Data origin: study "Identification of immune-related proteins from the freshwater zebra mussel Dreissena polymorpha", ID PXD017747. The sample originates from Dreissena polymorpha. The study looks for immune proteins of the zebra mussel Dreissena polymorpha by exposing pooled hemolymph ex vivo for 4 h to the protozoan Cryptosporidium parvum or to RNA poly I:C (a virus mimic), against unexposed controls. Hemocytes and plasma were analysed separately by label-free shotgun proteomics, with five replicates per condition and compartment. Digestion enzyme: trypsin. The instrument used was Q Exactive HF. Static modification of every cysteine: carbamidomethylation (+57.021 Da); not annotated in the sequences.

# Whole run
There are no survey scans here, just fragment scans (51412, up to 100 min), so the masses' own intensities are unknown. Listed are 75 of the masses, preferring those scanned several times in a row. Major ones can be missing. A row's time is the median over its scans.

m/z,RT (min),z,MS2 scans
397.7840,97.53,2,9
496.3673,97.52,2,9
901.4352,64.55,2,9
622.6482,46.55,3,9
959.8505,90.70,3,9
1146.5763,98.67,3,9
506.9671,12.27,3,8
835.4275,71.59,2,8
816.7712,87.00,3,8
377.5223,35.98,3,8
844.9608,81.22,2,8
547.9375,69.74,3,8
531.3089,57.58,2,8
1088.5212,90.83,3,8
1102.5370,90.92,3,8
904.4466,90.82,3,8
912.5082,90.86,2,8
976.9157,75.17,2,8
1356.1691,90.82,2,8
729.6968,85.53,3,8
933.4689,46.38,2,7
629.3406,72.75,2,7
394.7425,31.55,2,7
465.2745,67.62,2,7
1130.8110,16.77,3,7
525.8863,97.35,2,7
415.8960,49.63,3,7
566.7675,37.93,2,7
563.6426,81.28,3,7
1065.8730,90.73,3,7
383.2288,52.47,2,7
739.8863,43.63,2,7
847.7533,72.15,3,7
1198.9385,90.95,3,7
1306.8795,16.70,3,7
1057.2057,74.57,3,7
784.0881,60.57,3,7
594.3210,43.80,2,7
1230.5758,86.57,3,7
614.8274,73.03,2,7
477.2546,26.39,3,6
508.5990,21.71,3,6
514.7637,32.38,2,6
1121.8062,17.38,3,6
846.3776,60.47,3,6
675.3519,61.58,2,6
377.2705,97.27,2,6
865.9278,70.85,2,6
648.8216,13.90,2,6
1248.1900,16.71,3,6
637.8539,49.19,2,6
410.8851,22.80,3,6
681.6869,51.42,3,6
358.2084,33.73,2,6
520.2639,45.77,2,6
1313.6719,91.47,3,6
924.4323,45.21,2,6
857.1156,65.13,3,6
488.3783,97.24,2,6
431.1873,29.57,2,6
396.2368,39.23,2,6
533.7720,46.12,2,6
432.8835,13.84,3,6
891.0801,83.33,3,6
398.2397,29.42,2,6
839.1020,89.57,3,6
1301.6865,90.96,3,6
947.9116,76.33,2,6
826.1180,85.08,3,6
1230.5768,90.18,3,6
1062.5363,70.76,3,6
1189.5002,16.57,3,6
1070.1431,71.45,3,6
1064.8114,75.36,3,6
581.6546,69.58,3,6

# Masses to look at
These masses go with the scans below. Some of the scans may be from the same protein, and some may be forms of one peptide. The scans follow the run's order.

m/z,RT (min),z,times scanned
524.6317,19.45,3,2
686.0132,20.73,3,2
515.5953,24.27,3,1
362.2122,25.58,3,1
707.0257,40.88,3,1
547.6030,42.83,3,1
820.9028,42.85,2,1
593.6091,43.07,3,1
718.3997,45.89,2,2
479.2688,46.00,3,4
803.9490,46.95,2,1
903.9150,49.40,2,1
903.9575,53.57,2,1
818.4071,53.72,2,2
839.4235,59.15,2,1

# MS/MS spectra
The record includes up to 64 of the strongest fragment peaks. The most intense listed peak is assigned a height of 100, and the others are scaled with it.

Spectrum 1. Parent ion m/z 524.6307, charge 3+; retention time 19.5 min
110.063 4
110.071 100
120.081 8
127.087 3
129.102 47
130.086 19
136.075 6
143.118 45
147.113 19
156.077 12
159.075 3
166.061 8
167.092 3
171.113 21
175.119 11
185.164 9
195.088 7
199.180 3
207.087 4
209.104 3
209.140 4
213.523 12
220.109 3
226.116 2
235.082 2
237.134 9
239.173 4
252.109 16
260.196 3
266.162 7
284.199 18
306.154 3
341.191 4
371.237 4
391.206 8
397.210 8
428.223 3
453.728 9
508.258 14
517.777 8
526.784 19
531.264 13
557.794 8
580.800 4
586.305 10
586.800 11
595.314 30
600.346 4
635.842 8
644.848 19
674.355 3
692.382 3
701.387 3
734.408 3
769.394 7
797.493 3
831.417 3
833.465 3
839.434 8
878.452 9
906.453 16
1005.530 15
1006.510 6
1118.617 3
Sequence: GLIVHGRPSGGISGHK - 99%
From: Malic enzyme NAD-binding domain-containing protein (DPMN_050874, A0A9D4CIQ5)
Assigned peaks:
110.063 4 n/a
110.071 100 immonium H
120.081 8 n/a
127.087 3 n/a
129.102 47 y1-H2O
130.086 19 y1-NH3
136.075 6 n/a
143.118 45 a2
147.113 19 y1
156.077 12 n/a
159.075 3 n/a
166.061 8 n/a
167.092 3 int(HG-CO)
171.113 21 b2
175.119 11 n/a
185.164 9 n/a
195.088 7 int(HG)
199.180 3 n/a
207.087 4 n/a
209.104 3 n/a
209.140 4 int(VH-CO)
213.523 12 n/a
220.109 3 n/a
226.116 2 n/a
235.082 2 n/a
237.134 9 int(VH)
239.173 4 n/a
252.109 16 n/a
260.196 3 n/a
266.162 7 y2-H2O
284.199 18 b3
306.154 3 n/a
341.191 4 y3
371.237 4 n/a
391.206 8 n/a
397.210 8 n/a
428.223 3 y4
453.728 9 n/a
508.258 14 n/a
517.777 8 y11-H2O 2+
526.784 19 y11 2+
531.264 13 n/a
557.794 8 n/a
580.800 4 n/a
586.305 10 y12-H2O 2+
586.800 11 y12-NH3 2+
595.314 30 y12 2+
600.346 4 n/a
635.842 8 y13-H2O 2+
644.848 19 b14 2+
674.355 3 n/a
692.382 3 y14-H2O 2+
701.387 3 y14 2+
734.408 3 n/a
769.394 7 n/a
797.493 3 n/a
831.417 3 n/a
833.465 3 n/a
839.434 8 y9
878.452 9 n/a
906.453 16 n/a
1005.530 15 n/a
1006.510 6 n/a
1118.617 3 n/a

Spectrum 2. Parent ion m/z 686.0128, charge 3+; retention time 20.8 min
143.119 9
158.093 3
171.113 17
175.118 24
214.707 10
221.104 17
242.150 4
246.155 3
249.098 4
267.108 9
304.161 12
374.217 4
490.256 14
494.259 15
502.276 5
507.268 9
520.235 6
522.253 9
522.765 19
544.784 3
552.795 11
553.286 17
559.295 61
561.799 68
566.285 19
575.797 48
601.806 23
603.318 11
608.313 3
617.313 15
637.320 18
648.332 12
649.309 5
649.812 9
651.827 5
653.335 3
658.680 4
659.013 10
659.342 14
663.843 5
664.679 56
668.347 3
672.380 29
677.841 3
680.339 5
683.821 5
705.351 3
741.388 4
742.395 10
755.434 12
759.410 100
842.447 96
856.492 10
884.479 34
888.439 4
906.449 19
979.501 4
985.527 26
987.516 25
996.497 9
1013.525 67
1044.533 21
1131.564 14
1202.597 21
Sequence: no reliable match
Part of the spectrum fits: VAASGPELKSEER (2+, m/z 686.86): b2 171.113, y1 175.118, b3 242.150, y2 304.161, y4 520.235, y5 648.332, y8 987.516, y9 1044.533, y10 1131.564, y11 1202.597

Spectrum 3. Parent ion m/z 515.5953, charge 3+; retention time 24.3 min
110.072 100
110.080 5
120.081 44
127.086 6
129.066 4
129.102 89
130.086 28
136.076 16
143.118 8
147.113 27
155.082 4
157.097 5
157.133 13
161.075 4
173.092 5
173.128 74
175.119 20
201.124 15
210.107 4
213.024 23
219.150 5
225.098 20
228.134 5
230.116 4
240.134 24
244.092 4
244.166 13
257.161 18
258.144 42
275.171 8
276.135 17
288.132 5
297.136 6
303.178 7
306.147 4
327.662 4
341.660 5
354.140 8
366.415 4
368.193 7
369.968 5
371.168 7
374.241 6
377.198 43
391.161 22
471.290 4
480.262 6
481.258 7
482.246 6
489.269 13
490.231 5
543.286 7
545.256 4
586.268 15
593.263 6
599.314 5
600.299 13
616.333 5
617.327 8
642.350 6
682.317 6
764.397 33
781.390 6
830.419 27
Sequence: HSEKEAVFQDVQK - 99%
From: Uncharacterized protein (DPMN_101509, A0A9D4R964)
Assigned peaks:
110.072 100 immonium H
110.080 5 n/a
120.081 44 immonium F
127.086 6 n/a
129.066 4 n/a
129.102 89 y1-H2O
130.086 28 y1-NH3
136.076 16 n/a
143.118 8 n/a
147.113 27 y1
155.082 4 n/a
157.097 5 n/a
157.133 13 n/a
161.075 4 n/a
173.092 5 n/a
173.128 74 n/a
175.119 20 n/a
201.124 15 n/a
210.107 4 n/a
213.024 23 n/a
219.150 5 n/a
225.098 20 b2
228.134 5 int(VQ)
230.116 4 n/a
240.134 24 n/a
244.092 4 int(QD)
244.166 13 n/a
257.161 18 y2-H2O
258.144 42 y2-NH3
275.171 8 y2
276.135 17 int(FQ)
288.132 5 n/a
297.136 6 b5-H2O 2+
303.178 7 n/a
306.147 4 b5 2+
327.662 4 n/a
341.660 5 b6 2+
354.140 8 b3
366.415 4 n/a
368.193 7 n/a
369.968 5 n/a
371.168 7 n/a
374.241 6 y3
377.198 43 n/a
391.161 22 int(FQD)
471.290 4 n/a
480.262 6 n/a
481.258 7 n/a
482.246 6 n/a
489.269 13 y4
490.231 5 int(VFQD)
543.286 7 n/a
545.256 4 n/a
586.268 15 b10 2+
593.263 6 b5-H2O
599.314 5 y5-H2O
600.299 13 y5-NH3
616.333 5 n/a
617.327 8 y5
642.350 6 n/a
682.317 6 b6
764.397 33 y6
781.390 6 b7
830.419 27 n/a

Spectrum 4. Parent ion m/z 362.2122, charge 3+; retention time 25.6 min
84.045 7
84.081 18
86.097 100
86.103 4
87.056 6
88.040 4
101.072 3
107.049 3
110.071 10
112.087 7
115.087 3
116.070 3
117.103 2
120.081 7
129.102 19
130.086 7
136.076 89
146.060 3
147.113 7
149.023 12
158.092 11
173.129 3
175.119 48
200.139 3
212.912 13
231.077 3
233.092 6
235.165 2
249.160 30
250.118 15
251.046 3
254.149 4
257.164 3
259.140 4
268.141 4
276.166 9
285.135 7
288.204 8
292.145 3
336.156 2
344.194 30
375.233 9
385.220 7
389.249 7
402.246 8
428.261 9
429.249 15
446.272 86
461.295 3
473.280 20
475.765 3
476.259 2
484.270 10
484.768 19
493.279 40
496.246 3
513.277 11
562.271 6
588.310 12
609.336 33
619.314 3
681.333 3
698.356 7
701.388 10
Sequence: VQRLDANIR - 99%
From: Uncharacterized protein (DPMN_101509, A0A9D4R964)
Assigned peaks:
84.045 7 immonium Q-NH3
84.081 18 n/a
86.097 100 immonium L/I
86.103 4 n/a
87.056 6 immonium N
88.040 4 immonium D
101.072 3 immonium Q
107.049 3 n/a
110.071 10 n/a
112.087 7 immonium R-NH3
115.087 3 n/a
116.070 3 n/a
117.103 2 n/a
120.081 7 n/a
129.102 19 n/a
130.086 7 n/a
136.076 89 n/a
146.060 3 n/a
147.113 7 n/a
149.023 12 n/a
158.092 11 y1-NH3
173.129 3 n/a
175.119 48 y1
200.139 3 a2
212.912 13 n/a
231.077 3 n/a
233.092 6 n/a
235.165 2 n/a
249.160 30 b4 2+
250.118 15 n/a
251.046 3 n/a
254.149 4 n/a
257.164 3 n/a
259.140 4 n/a
268.141 4 n/a
276.166 9 n/a
285.135 7 n/a
288.204 8 y2
292.145 3 n/a
336.156 2 n/a
344.194 30 n/a
375.233 9 n/a
385.220 7 y3-NH3
389.249 7 n/a
402.246 8 y3
428.261 9 n/a
429.249 15 y7 2+
446.272 86 n/a
461.295 3 n/a
473.280 20 y4
475.765 3 n/a
476.259 2 n/a
484.270 10 y8-H2O 2+
484.768 19 y8-NH3 2+
493.279 40 y8 2+
496.246 3 n/a
513.277 11 int(QRLD)
562.271 6 n/a
588.310 12 y5
609.336 33 n/a
619.314 3 n/a
681.333 3 n/a
698.356 7 n/a
701.388 10 y6

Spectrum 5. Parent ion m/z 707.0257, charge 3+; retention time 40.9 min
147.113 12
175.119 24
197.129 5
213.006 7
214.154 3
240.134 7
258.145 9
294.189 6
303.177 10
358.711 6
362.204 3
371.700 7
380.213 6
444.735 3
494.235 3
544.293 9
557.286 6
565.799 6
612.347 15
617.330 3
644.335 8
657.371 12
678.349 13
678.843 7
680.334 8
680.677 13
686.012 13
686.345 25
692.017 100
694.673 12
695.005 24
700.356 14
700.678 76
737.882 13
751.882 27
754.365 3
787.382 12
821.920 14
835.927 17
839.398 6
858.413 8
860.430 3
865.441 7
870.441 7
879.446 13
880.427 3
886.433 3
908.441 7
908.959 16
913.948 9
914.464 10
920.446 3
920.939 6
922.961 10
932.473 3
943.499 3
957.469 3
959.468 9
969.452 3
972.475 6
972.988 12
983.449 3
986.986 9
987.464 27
Sequence: VQRLDANIRECFPASSQK - 90%
From: Uncharacterized protein (DPMN_101509, A0A9D4R964)
Assigned peaks:
147.113 12 y1
175.119 24 n/a
197.129 5 n/a
213.006 7 n/a
214.154 3 n/a
240.134 7 n/a
258.145 9 y2-NH3
294.189 6 n/a
303.177 10 n/a
358.711 6 n/a
362.204 3 y3
371.700 7 n/a
380.213 6 n/a
444.735 3 n/a
494.235 3 n/a
544.293 9 n/a
557.286 6 n/a
565.799 6 n/a
612.347 15 b5
617.330 3 y6
644.335 8 n/a
657.371 12 n/a
678.349 13 b11 2+
678.843 7 n/a
680.334 8 n/a
680.677 13 n/a
686.012 13 n/a
686.345 25 n/a
692.017 100 n/a
694.673 12 n/a
695.005 24 n/a
700.356 14 n/a
700.678 76 n/a
737.882 13 n/a
751.882 27 b12 2+
754.365 3 y13 2+
787.382 12 n/a
821.920 14 n/a
835.927 17 b14 2+
839.398 6 n/a
858.413 8 n/a
860.430 3 n/a
865.441 7 n/a
870.441 7 b15-H2O 2+
879.446 13 b15 2+
880.427 3 n/a
886.433 3 n/a
908.441 7 n/a
908.959 16 n/a
913.948 9 b16-H2O 2+
914.464 10 n/a
920.446 3 n/a
920.939 6 n/a
922.961 10 b16 2+
932.473 3 n/a
943.499 3 n/a
957.469 3 n/a
959.468 9 n/a
969.452 3 n/a
972.475 6 n/a
972.988 12 n/a
983.449 3 n/a
986.986 9 b17 2+
987.464 27 n/a

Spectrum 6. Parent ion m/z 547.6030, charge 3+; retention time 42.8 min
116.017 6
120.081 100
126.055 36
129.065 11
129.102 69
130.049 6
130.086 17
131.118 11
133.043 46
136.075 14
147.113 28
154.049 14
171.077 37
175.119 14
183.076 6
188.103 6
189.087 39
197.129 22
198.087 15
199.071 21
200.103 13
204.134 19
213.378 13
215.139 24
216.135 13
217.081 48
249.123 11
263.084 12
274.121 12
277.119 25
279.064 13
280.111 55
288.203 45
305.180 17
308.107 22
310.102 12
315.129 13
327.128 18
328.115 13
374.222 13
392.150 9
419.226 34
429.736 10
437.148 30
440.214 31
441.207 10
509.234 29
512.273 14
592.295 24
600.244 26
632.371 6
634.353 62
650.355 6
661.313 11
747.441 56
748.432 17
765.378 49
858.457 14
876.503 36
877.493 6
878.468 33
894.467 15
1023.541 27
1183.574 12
Sequence: QSEICFELSKNTGK - 99%
From: Uncharacterized protein (DPMN_101509, A0A9D4R964)
Assigned peaks:
116.017 6 n/a
120.081 100 immonium F
126.055 36 n/a
129.065 11 n/a
129.102 69 y1-H2O
130.049 6 n/a
130.086 17 y1-NH3
131.118 11 n/a
133.043 46 immonium C(cam)
136.075 14 n/a
147.113 28 y1
154.049 14 n/a
171.077 37 n/a
175.119 14 n/a
183.076 6 n/a
188.103 6 a2
189.087 39 n/a
197.129 22 n/a
198.087 15 b2-H2O
199.071 21 b2-NH3
200.103 13 n/a
204.134 19 y2
213.378 13 n/a
215.139 24 n/a
216.135 13 n/a
217.081 48 n/a
249.123 11 n/a
263.084 12 n/a
274.121 12 n/a
277.119 25 n/a
279.064 13 n/a
280.111 55 n/a
288.203 45 n/a
305.180 17 y3
308.107 22 n/a
310.102 12 n/a
315.129 13 n/a
327.128 18 b3-H2O
328.115 13 b3-NH3
374.222 13 y7 2+
392.150 9 n/a
419.226 34 y4
429.736 10 y8-H2O 2+
437.148 30 int(CFE)
440.214 31 b4-H2O
441.207 10 n/a
509.234 29 n/a
512.273 14 y9 2+
592.295 24 y10 2+
600.244 26 b5-H2O
632.371 6 n/a
634.353 62 y6
650.355 6 n/a
661.313 11 n/a
747.441 56 y7
748.432 17 n/a
765.378 49 n/a
858.457 14 y8-H2O
876.503 36 n/a
877.493 6 n/a
878.468 33 n/a
894.467 15 n/a
1023.541 27 y9
1183.574 12 y10

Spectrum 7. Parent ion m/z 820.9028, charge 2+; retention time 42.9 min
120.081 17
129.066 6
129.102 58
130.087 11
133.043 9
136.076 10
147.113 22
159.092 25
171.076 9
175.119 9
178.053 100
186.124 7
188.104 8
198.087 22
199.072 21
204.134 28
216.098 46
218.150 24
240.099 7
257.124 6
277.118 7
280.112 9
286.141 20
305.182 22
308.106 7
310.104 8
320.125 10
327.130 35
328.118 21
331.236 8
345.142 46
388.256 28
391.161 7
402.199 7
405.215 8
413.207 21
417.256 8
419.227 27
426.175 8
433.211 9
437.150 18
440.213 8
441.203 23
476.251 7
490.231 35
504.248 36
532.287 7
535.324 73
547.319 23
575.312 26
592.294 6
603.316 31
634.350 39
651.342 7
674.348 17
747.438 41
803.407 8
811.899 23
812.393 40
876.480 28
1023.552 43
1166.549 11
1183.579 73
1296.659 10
Same neutral mass as scan 6, at another charge and at about the same time. Recurring here: that scan's y2, y3, y4, y6, y7, y9, y10 and y10 2+.
Sequence: QSEICFELSKNTGK - 99%
From: Uncharacterized protein (DPMN_101509, A0A9D4R964)
Assigned peaks:
120.081 17 immonium F
129.066 6 n/a
129.102 58 y1-H2O
130.087 11 y1-NH3
133.043 9 immonium C(cam)
136.076 10 n/a
147.113 22 y1
159.092 25 n/a
171.076 9 n/a
175.119 9 n/a
178.053 100 n/a
186.124 7 y2-H2O
188.104 8 a2
198.087 22 b2-H2O
199.072 21 b2-NH3
204.134 28 y2
216.098 46 b2
218.150 24 n/a
240.099 7 n/a
257.124 6 n/a
277.118 7 int(FE)
280.112 9 int(CF-CO)
286.141 20 n/a
305.182 22 y3
308.106 7 int(CF)
310.104 8 n/a
320.125 10 n/a
327.130 35 b3-H2O
328.118 21 b3-NH3
331.236 8 n/a
345.142 46 b3
388.256 28 n/a
391.161 7 n/a
402.199 7 y4-NH3
405.215 8 n/a
413.207 21 n/a
417.256 8 n/a
419.227 27 y4
426.175 8 n/a
433.211 9 n/a
437.150 18 int(CFE)
440.213 8 b4-H2O
441.203 23 b4-NH3
476.251 7 n/a
490.231 35 n/a
504.248 36 n/a
532.287 7 n/a
535.324 73 n/a
547.319 23 y5
575.312 26 n/a
592.294 6 y10 2+
603.316 31 n/a
634.350 39 y6
651.342 7 n/a
674.348 17 n/a
747.438 41 y7
803.407 8 n/a
811.899 23 parent-H2O 2+
812.393 40 parent-NH3 2+
876.480 28 y8
1023.552 43 y9
1166.549 11 y10-NH3
1183.579 73 y10
1296.659 10 y11

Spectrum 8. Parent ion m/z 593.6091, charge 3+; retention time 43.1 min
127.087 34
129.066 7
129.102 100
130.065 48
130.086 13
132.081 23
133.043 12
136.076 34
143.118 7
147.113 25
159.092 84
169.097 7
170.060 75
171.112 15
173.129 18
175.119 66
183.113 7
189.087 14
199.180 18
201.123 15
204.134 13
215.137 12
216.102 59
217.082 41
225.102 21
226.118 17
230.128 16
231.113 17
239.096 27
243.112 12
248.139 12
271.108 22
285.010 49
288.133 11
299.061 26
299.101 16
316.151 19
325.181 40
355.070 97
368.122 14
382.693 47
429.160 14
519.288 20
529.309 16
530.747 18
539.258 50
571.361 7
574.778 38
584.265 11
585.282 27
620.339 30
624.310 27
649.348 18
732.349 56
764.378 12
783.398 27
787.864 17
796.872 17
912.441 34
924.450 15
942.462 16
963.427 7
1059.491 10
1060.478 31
Sequence: WESEVAPTDDFNGRR - 99%
From: Uncharacterized protein (DPMN_101509, A0A9D4R964)
Assigned peaks:
127.087 34 n/a
129.066 7 n/a
129.102 100 n/a
130.065 48 n/a
130.086 13 n/a
132.081 23 n/a
133.043 12 n/a
136.076 34 n/a
143.118 7 n/a
147.113 25 n/a
159.092 84 immonium W
169.097 7 n/a
170.060 75 n/a
171.112 15 n/a
173.129 18 n/a
175.119 66 y1
183.113 7 n/a
189.087 14 n/a
199.180 18 n/a
201.123 15 n/a
204.134 13 n/a
215.137 12 n/a
216.102 59 n/a
217.082 41 n/a
225.102 21 n/a
226.118 17 n/a
230.128 16 n/a
231.113 17 n/a
239.096 27 n/a
243.112 12 n/a
248.139 12 n/a
271.108 22 n/a
285.010 49 n/a
288.133 11 a2
299.061 26 n/a
299.101 16 n/a
316.151 19 int(SEV)
325.181 40 y5 2+
355.070 97 n/a
368.122 14 n/a
382.693 47 y6 2+
429.160 14 int(PTDD)
519.288 20 n/a
529.309 16 n/a
530.747 18 y9-NH3 2+
539.258 50 y9 2+
571.361 7 n/a
574.778 38 y10 2+
584.265 11 n/a
585.282 27 n/a
620.339 30 n/a
624.310 27 y11 2+
649.348 18 y5
732.349 56 y13 2+
764.378 12 y6
783.398 27 n/a
787.864 17 y14-H2O 2+
796.872 17 y14 2+
912.441 34 n/a
924.450 15 n/a
942.462 16 n/a
963.427 7 y8-NH3
1059.491 10 y9-H2O
1060.478 31 y9-NH3

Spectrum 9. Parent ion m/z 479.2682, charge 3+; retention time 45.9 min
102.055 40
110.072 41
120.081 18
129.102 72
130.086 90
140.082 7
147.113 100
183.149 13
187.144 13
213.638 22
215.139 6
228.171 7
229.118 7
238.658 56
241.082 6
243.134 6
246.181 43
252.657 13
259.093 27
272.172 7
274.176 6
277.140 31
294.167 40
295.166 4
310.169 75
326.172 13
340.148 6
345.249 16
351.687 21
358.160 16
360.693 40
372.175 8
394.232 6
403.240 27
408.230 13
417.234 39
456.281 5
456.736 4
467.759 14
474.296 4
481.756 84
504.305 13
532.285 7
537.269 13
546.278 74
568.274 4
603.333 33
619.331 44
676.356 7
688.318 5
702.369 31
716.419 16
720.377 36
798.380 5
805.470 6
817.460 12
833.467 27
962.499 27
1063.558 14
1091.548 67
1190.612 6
Sequence: HRPIDTLEEVVK - 99%
From: Malic enzyme NAD-binding domain-containing protein (DPMN_050874, A0A9D4CIQ5)
Assigned peaks:
102.055 40 immonium E
110.072 41 immonium H
120.081 18 n/a
129.102 72 y1-H2O
130.086 90 y1-NH3
140.082 7 n/a
147.113 100 y1
183.149 13 n/a
187.144 13 int(TL-CO)
213.638 22 n/a
215.139 6 int(TL)
228.171 7 y2-H2O
229.118 7 int(ID)
238.658 56 n/a
241.082 6 int(EE-H2O)
243.134 6 int(LE)
246.181 43 y2
252.657 13 b4 2+
259.093 27 int(EE)
272.172 7 n/a
274.176 6 n/a
277.140 31 b2-NH3
294.167 40 b2
295.166 4 n/a
310.169 75 b5 2+
326.172 13 int(PID)
340.148 6 int(EEV-H2O)
345.249 16 y3
351.687 21 b6-H2O 2+
358.160 16 int(EEV)
360.693 40 b6 2+
372.175 8 int(LEE)
394.232 6 n/a
403.240 27 n/a
408.230 13 b7-H2O 2+
417.234 39 b7 2+
456.281 5 y4-H2O
456.736 4 n/a
467.759 14 n/a
474.296 4 y4
481.756 84 b8 2+
504.305 13 b4
532.285 7 n/a
537.269 13 b9-H2O 2+
546.278 74 b9 2+
568.274 4 n/a
603.333 33 y5
619.331 44 b5
676.356 7 n/a
688.318 5 n/a
702.369 31 b6-H2O
716.419 16 y6
720.377 36 b6
798.380 5 n/a
805.470 6 a7
817.460 12 y7
833.467 27 b7
962.499 27 b8
1063.558 14 a9
1091.548 67 b9
1190.612 6 b10

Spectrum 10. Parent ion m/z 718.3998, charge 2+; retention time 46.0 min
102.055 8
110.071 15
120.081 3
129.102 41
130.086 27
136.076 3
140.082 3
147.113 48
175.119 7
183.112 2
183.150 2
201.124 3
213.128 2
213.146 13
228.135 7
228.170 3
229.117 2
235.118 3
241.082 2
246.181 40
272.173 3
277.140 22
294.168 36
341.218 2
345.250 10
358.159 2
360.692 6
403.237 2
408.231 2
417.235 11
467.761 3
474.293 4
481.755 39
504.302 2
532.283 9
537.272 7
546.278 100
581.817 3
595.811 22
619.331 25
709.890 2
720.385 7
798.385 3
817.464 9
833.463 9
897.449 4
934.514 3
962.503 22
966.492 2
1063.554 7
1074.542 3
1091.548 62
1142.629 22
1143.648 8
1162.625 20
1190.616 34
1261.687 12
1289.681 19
The same neutral mass as scan 9, at another charge and at about the same time. Recurring here: scan 9's b9, b9 2+, b10, y1, y2, y3, y4 and y7.
Sequence: HRPIDTLEEVVK - 99%
From: Malic enzyme NAD-binding domain-containing protein (DPMN_050874, A0A9D4CIQ5)
Assigned peaks:
102.055 8 immonium E
110.071 15 immonium H
120.081 3 n/a
129.102 41 y1-H2O
130.086 27 y1-NH3
136.076 3 n/a
140.082 3 n/a
147.113 48 y1
175.119 7 n/a
183.112 2 n/a
183.150 2 n/a
201.124 3 int(ID-CO)
213.128 2 n/a
213.146 13 n/a
228.135 7 n/a
228.170 3 y2-H2O
229.117 2 int(ID)
235.118 3 n/a
241.082 2 n/a
246.181 40 y2
272.173 3 n/a
277.140 22 b2-NH3
294.168 36 b2
341.218 2 n/a
345.250 10 y3
358.159 2 int(EEV)
360.692 6 b6 2+
403.237 2 n/a
408.231 2 b7-H2O 2+
417.235 11 b7 2+
467.761 3 n/a
474.293 4 y4
481.755 39 b8 2+
504.302 2 b4
532.283 9 n/a
537.272 7 b9-H2O 2+
546.278 100 b9 2+
581.817 3 n/a
595.811 22 b10 2+
619.331 25 b5
709.890 2 parent-NH3 2+
720.385 7 b6
798.385 3 n/a
817.464 9 y7
833.463 9 b7
897.449 4 n/a
934.514 3 a8
962.503 22 b8
966.492 2 n/a
1063.554 7 a9
1074.542 3 n/a
1091.548 62 b9
1142.629 22 y10
1143.648 8 n/a
1162.625 20 a10
1190.616 34 b10
1261.687 12 a11
1289.681 19 b11

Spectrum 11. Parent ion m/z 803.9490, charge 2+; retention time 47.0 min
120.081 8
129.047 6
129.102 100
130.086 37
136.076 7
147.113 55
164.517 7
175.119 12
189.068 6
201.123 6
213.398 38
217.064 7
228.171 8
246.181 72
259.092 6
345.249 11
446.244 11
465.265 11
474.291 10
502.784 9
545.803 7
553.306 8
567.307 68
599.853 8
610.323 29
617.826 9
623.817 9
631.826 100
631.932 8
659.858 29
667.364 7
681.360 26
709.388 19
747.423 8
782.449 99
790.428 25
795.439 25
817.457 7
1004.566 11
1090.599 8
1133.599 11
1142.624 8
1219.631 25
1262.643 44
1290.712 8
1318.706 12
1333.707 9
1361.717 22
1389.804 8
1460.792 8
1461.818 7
Compared with scan 10, the neutral mass is about 171.10 Da heavier. Recurring here: scan 10's y1, y2, y3, y4, y7 and y10. Shifted by that mass, divided by the ion's charge: scan 10's b2 to 465.265 (b3 here), b5 to 790.428 (b6 here), b6 2+ to 446.244 (b7 2+ here), b7 to 1004.566 (b8 here), b7 2+ to 502.784 (b8 2+ here).
Sequence: K(carb)HRPIDTLEEVVK - 85%; alternatively other - 15%
From: Malic enzyme NAD-binding domain-containing protein (DPMN_050874, A0A9D4CIQ5)
Assigned peaks:
120.081 8 n/a
129.047 6 n/a
129.102 100 y1-H2O
130.086 37 y1-NH3
136.076 7 n/a
147.113 55 y1
164.517 7 n/a
175.119 12 n/a
189.068 6 n/a
201.123 6 n/a
213.398 38 n/a
217.064 7 n/a
228.171 8 y2-H2O
246.181 72 y2
259.092 6 int(EE)
345.249 11 y3
446.244 11 b7 2+
465.265 11 b3
474.291 10 y4
502.784 9 b8 2+
545.803 7 n/a
553.306 8 n/a
567.307 68 b9 2+
599.853 8 n/a
610.323 29 n/a
617.826 9 n/a
623.817 9 n/a
631.826 100 b10 2+
631.932 8 n/a
659.858 29 n/a
667.364 7 n/a
681.360 26 b11 2+
709.388 19 y12-H2O 2+
747.423 8 n/a
782.449 99 n/a
790.428 25 b6
795.439 25 parent-NH3 2+
817.457 7 y7
1004.566 11 b8
1090.599 8 n/a
1133.599 11 b9
1142.624 8 y10
1219.631 25 n/a
1262.643 44 b10
1290.712 8 n/a
1318.706 12 n/a
1333.707 9 n/a
1361.717 22 b11
1389.804 8 n/a
1460.792 8 b12
1461.818 7 n/a

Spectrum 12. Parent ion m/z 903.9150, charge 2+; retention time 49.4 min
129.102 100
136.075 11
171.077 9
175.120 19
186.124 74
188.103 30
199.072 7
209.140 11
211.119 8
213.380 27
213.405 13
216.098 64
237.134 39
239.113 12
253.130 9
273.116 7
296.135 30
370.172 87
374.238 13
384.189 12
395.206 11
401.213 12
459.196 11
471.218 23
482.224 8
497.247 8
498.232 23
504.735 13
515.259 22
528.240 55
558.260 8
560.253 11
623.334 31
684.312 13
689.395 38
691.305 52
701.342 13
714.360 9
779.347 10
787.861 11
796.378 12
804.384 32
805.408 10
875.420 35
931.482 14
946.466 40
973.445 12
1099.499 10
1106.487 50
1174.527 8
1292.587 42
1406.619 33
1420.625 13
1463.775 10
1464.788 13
Sequence: NTGKNWCAALYGTHVD - 99%
From: Uncharacterized protein (DPMN_101509, A0A9D4R964)
Assigned peaks:
129.102 100 n/a
136.075 11 immonium Y
171.077 9 n/a
175.120 19 n/a
186.124 74 int(GK)
188.103 30 a2
199.072 7 b2-NH3
209.140 11 int(HV-CO)
211.119 8 int(TH-CO)
213.380 27 n/a
213.405 13 n/a
216.098 64 b2
237.134 39 int(HV)
239.113 12 int(TH)
253.130 9 n/a
273.116 7 b3
296.135 30 int(GTH)
370.172 87 y3
374.238 13 n/a
384.189 12 b4-NH3
395.206 11 int(GTHV)
401.213 12 b4
459.196 11 int(YGTH)
471.218 23 y4
482.224 8 n/a
497.247 8 b5-H2O
498.232 23 b5-NH3
504.735 13 n/a
515.259 22 b5
528.240 55 y5
558.260 8 n/a
560.253 11 n/a
623.334 31 n/a
684.312 13 b6-NH3
689.395 38 n/a
691.305 52 y6
701.342 13 b6
714.360 9 n/a
779.347 10 b14-NH3 2+
787.861 11 b14 2+
796.378 12 y14 2+
804.384 32 y7
805.408 10 n/a
875.420 35 y8
931.482 14 n/a
946.466 40 y9
973.445 12 n/a
1099.499 10 b10-NH3
1106.487 50 y10
1174.527 8 n/a
1292.587 42 y11
1406.619 33 y12
1420.625 13 b13-NH3
1463.775 10 n/a
1464.788 13 n/a

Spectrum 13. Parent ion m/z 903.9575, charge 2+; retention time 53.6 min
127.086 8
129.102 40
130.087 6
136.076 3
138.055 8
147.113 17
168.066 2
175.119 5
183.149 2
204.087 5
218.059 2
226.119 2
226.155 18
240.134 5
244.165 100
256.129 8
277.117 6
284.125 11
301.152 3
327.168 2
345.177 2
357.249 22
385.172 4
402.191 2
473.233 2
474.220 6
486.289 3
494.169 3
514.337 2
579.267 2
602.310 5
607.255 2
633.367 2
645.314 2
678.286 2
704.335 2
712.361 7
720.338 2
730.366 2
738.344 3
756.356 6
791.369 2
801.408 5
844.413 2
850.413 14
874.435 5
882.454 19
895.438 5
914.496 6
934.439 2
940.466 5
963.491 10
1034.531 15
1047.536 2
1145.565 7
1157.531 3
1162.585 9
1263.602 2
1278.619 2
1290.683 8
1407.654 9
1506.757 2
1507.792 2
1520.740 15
Sequence: K(carb)ETDKQALGCFELPK - 75%; alternatively (carb)-KETDKQALGCFELPK - 10%; alternatively other - 15%
Localization is not certain.
From: Uncharacterized protein (DPMN_101509, A0A9D4R964)
Assigned peaks, assuming the first:
127.086 8 n/a
129.102 40 y1-H2O
130.087 6 y1-NH3
136.076 3 n/a
138.055 8 n/a
147.113 17 y1
168.066 2 n/a
175.119 5 n/a
183.149 2 n/a
204.087 5 n/a
218.059 2 int(GC)
226.119 2 n/a
226.155 18 y2-H2O
240.134 5 n/a
244.165 100 y2
256.129 8 n/a
277.117 6 int(FE)
284.125 11 b2-NH3
301.152 3 b2
327.168 2 int(TDK-H2O)
345.177 2 int(TDK)
357.249 22 y3
385.172 4 b3-NH3
402.191 2 b3
473.233 2 int(TDKQ)
474.220 6 int(ETDK)
486.289 3 y4
494.169 3 int(GCFE)
514.337 2 n/a
579.267 2 b10-NH3 2+
602.310 5 n/a
607.255 2 n/a
633.367 2 y5
645.314 2 b5
678.286 2 n/a
704.335 2 n/a
712.361 7 n/a
720.338 2 n/a
730.366 2 n/a
738.344 3 n/a
756.356 6 b6-NH3
791.369 2 n/a
801.408 5 n/a
844.413 2 b7
850.413 14 y7
874.435 5 n/a
882.454 19 n/a
895.438 5 parent-NH3 2+
914.496 6 n/a
934.439 2 n/a
940.466 5 b8-NH3
963.491 10 y8
1034.531 15 y9
1047.536 2 n/a
1145.565 7 y10-NH3
1157.531 3 b10-NH3
1162.585 9 y10
1263.602 2 n/a
1278.619 2 n/a
1290.683 8 y11
1407.654 9 n/a
1506.757 2 y13
1507.792 2 n/a
1520.740 15 n/a

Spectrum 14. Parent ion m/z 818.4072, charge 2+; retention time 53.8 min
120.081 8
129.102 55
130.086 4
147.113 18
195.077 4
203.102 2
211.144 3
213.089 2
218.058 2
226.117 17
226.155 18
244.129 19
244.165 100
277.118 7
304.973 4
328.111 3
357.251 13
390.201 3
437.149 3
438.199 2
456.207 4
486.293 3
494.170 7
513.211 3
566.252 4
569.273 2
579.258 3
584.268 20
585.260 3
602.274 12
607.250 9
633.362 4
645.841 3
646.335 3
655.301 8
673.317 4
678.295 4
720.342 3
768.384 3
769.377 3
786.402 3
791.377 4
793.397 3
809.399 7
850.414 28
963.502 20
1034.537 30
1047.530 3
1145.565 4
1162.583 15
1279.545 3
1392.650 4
Sequence: ETDKQALGCFELPK - 99%
From: Uncharacterized protein (DPMN_101509, A0A9D4R964)
Assigned peaks:
120.081 8 immonium F
129.102 55 y1-H2O
130.086 4 y1-NH3
147.113 18 y1
195.077 4 n/a
203.102 2 a2
211.144 3 int(LP)
213.089 2 b2-H2O
218.058 2 int(GC)
226.117 17 n/a
226.155 18 y2-H2O
244.129 19 int(DK)
244.165 100 y2
277.118 7 int(FE)
304.973 4 n/a
328.111 3 b3-H2O
357.251 13 y3
390.201 3 int(FEL)
437.149 3 int(CFE)
438.199 2 n/a
456.207 4 b4-H2O
486.293 3 y4
494.170 7 int(GCFE)
513.211 3 n/a
566.252 4 n/a
569.273 2 n/a
579.258 3 n/a
584.268 20 b5-H2O
585.260 3 n/a
602.274 12 b5
607.250 9 n/a
633.362 4 y5
645.841 3 n/a
646.335 3 n/a
655.301 8 b6-H2O
673.317 4 b6
678.295 4 n/a
720.342 3 n/a
768.384 3 b7-H2O
769.377 3 b7-NH3
786.402 3 b7
791.377 4 n/a
793.397 3 y6
809.399 7 parent-H2O 2+
850.414 28 y7
963.502 20 y8
1034.537 30 y9
1047.530 3 n/a
1145.565 4 y10-NH3
1162.583 15 n/a
1279.545 3 n/a
1392.650 4 b12

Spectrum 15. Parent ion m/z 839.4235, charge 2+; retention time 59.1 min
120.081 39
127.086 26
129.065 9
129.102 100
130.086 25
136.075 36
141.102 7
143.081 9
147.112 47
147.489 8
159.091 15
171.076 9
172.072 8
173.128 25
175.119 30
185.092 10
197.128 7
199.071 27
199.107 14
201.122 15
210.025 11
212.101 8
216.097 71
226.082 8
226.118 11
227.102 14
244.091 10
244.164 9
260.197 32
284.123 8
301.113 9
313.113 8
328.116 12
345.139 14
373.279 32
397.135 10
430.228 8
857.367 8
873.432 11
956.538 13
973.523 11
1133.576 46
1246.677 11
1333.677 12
Sequence: TNESLCQNNMIILK - 90%
From: Exportin-1 (DPMN_071396, A0A9D4BW74)
Assigned peaks:
120.081 39 n/a
127.086 26 n/a
129.065 9 n/a
129.102 100 y1-H2O
130.086 25 y1-NH3
136.075 36 n/a
141.102 7 n/a
143.081 9 n/a
147.112 47 y1
147.489 8 n/a
159.091 15 n/a
171.076 9 n/a
172.072 8 n/a
173.128 25 int(SL-CO)
175.119 30 n/a
185.092 10 n/a
197.128 7 n/a
199.071 27 b2-NH3
199.107 14 n/a
201.122 15 int(SL)
210.025 11 n/a
212.101 8 n/a
216.097 71 b2
226.082 8 int(NE-H2O)
226.118 11 n/a
227.102 14 n/a
244.091 10 int(NE)
244.164 9 n/a
260.197 32 y2
284.123 8 n/a
301.113 9 n/a
313.113 8 n/a
328.116 12 b3-NH3
345.139 14 b3
373.279 32 y3
397.135 10 n/a
430.228 8 n/a
857.367 8 n/a
873.432 11 n/a
956.538 13 n/a
973.523 11 n/a
1133.576 46 y9
1246.677 11 n/a
1333.677 12 n/a

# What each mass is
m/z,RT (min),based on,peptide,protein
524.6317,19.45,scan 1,GLIVHGRPSGGISGHK,Malic enzyme NAD-binding domain-containing protein (A0A9D4CIQ5)
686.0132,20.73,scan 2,not assigned,-
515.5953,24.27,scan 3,HSEKEAVFQDVQK,Uncharacterized protein (A0A9D4R964)
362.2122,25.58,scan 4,VQRLDANIR,Uncharacterized protein (A0A9D4R964)
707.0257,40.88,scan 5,VQRLDANIRECFPASSQK,Uncharacterized protein (A0A9D4R964)
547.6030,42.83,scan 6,QSEICFELSKNTGK,Uncharacterized protein (A0A9D4R964)
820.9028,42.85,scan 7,QSEICFELSKNTGK,Uncharacterized protein (A0A9D4R964)
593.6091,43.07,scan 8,WESEVAPTDDFNGRR,Uncharacterized protein (A0A9D4R964)
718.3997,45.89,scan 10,HRPIDTLEEVVK,Malic enzyme NAD-binding domain-containing protein (A0A9D4CIQ5)
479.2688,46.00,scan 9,HRPIDTLEEVVK,Malic enzyme NAD-binding domain-containing protein (A0A9D4CIQ5)
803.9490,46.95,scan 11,K(carb)HRPIDTLEEVVK,Malic enzyme NAD-binding domain-containing protein (A0A9D4CIQ5)
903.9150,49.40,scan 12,NTGKNWCAALYGTHVD,Uncharacterized protein (A0A9D4R964)
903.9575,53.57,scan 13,K(carb)ETDKQALGCFELPK (site uncertain),Uncharacterized protein (A0A9D4R964)
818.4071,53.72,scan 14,ETDKQALGCFELPK,Uncharacterized protein (A0A9D4R964)
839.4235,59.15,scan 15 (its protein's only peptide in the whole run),TNESLCQNNMIILK,Exportin-1 (A0A9D4BW74) (rests on one peptide)

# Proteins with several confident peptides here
- Scans 1, 9, 10 and 11: 3 peptides of Malic enzyme NAD-binding domain-containing protein (DPMN_050874, A0A9D4CIQ5). These scans cover residues 22-37 and 43-55 of its 70 residues.
- Scans 3, 4, 5, 6, 7, 8, 12, 13 and 14: 8 peptides of Uncharacterized protein (DPMN_101509, A0A9D4R964). These scans cover residues 25-52, 83-126 and 130-144 of its 144 residues.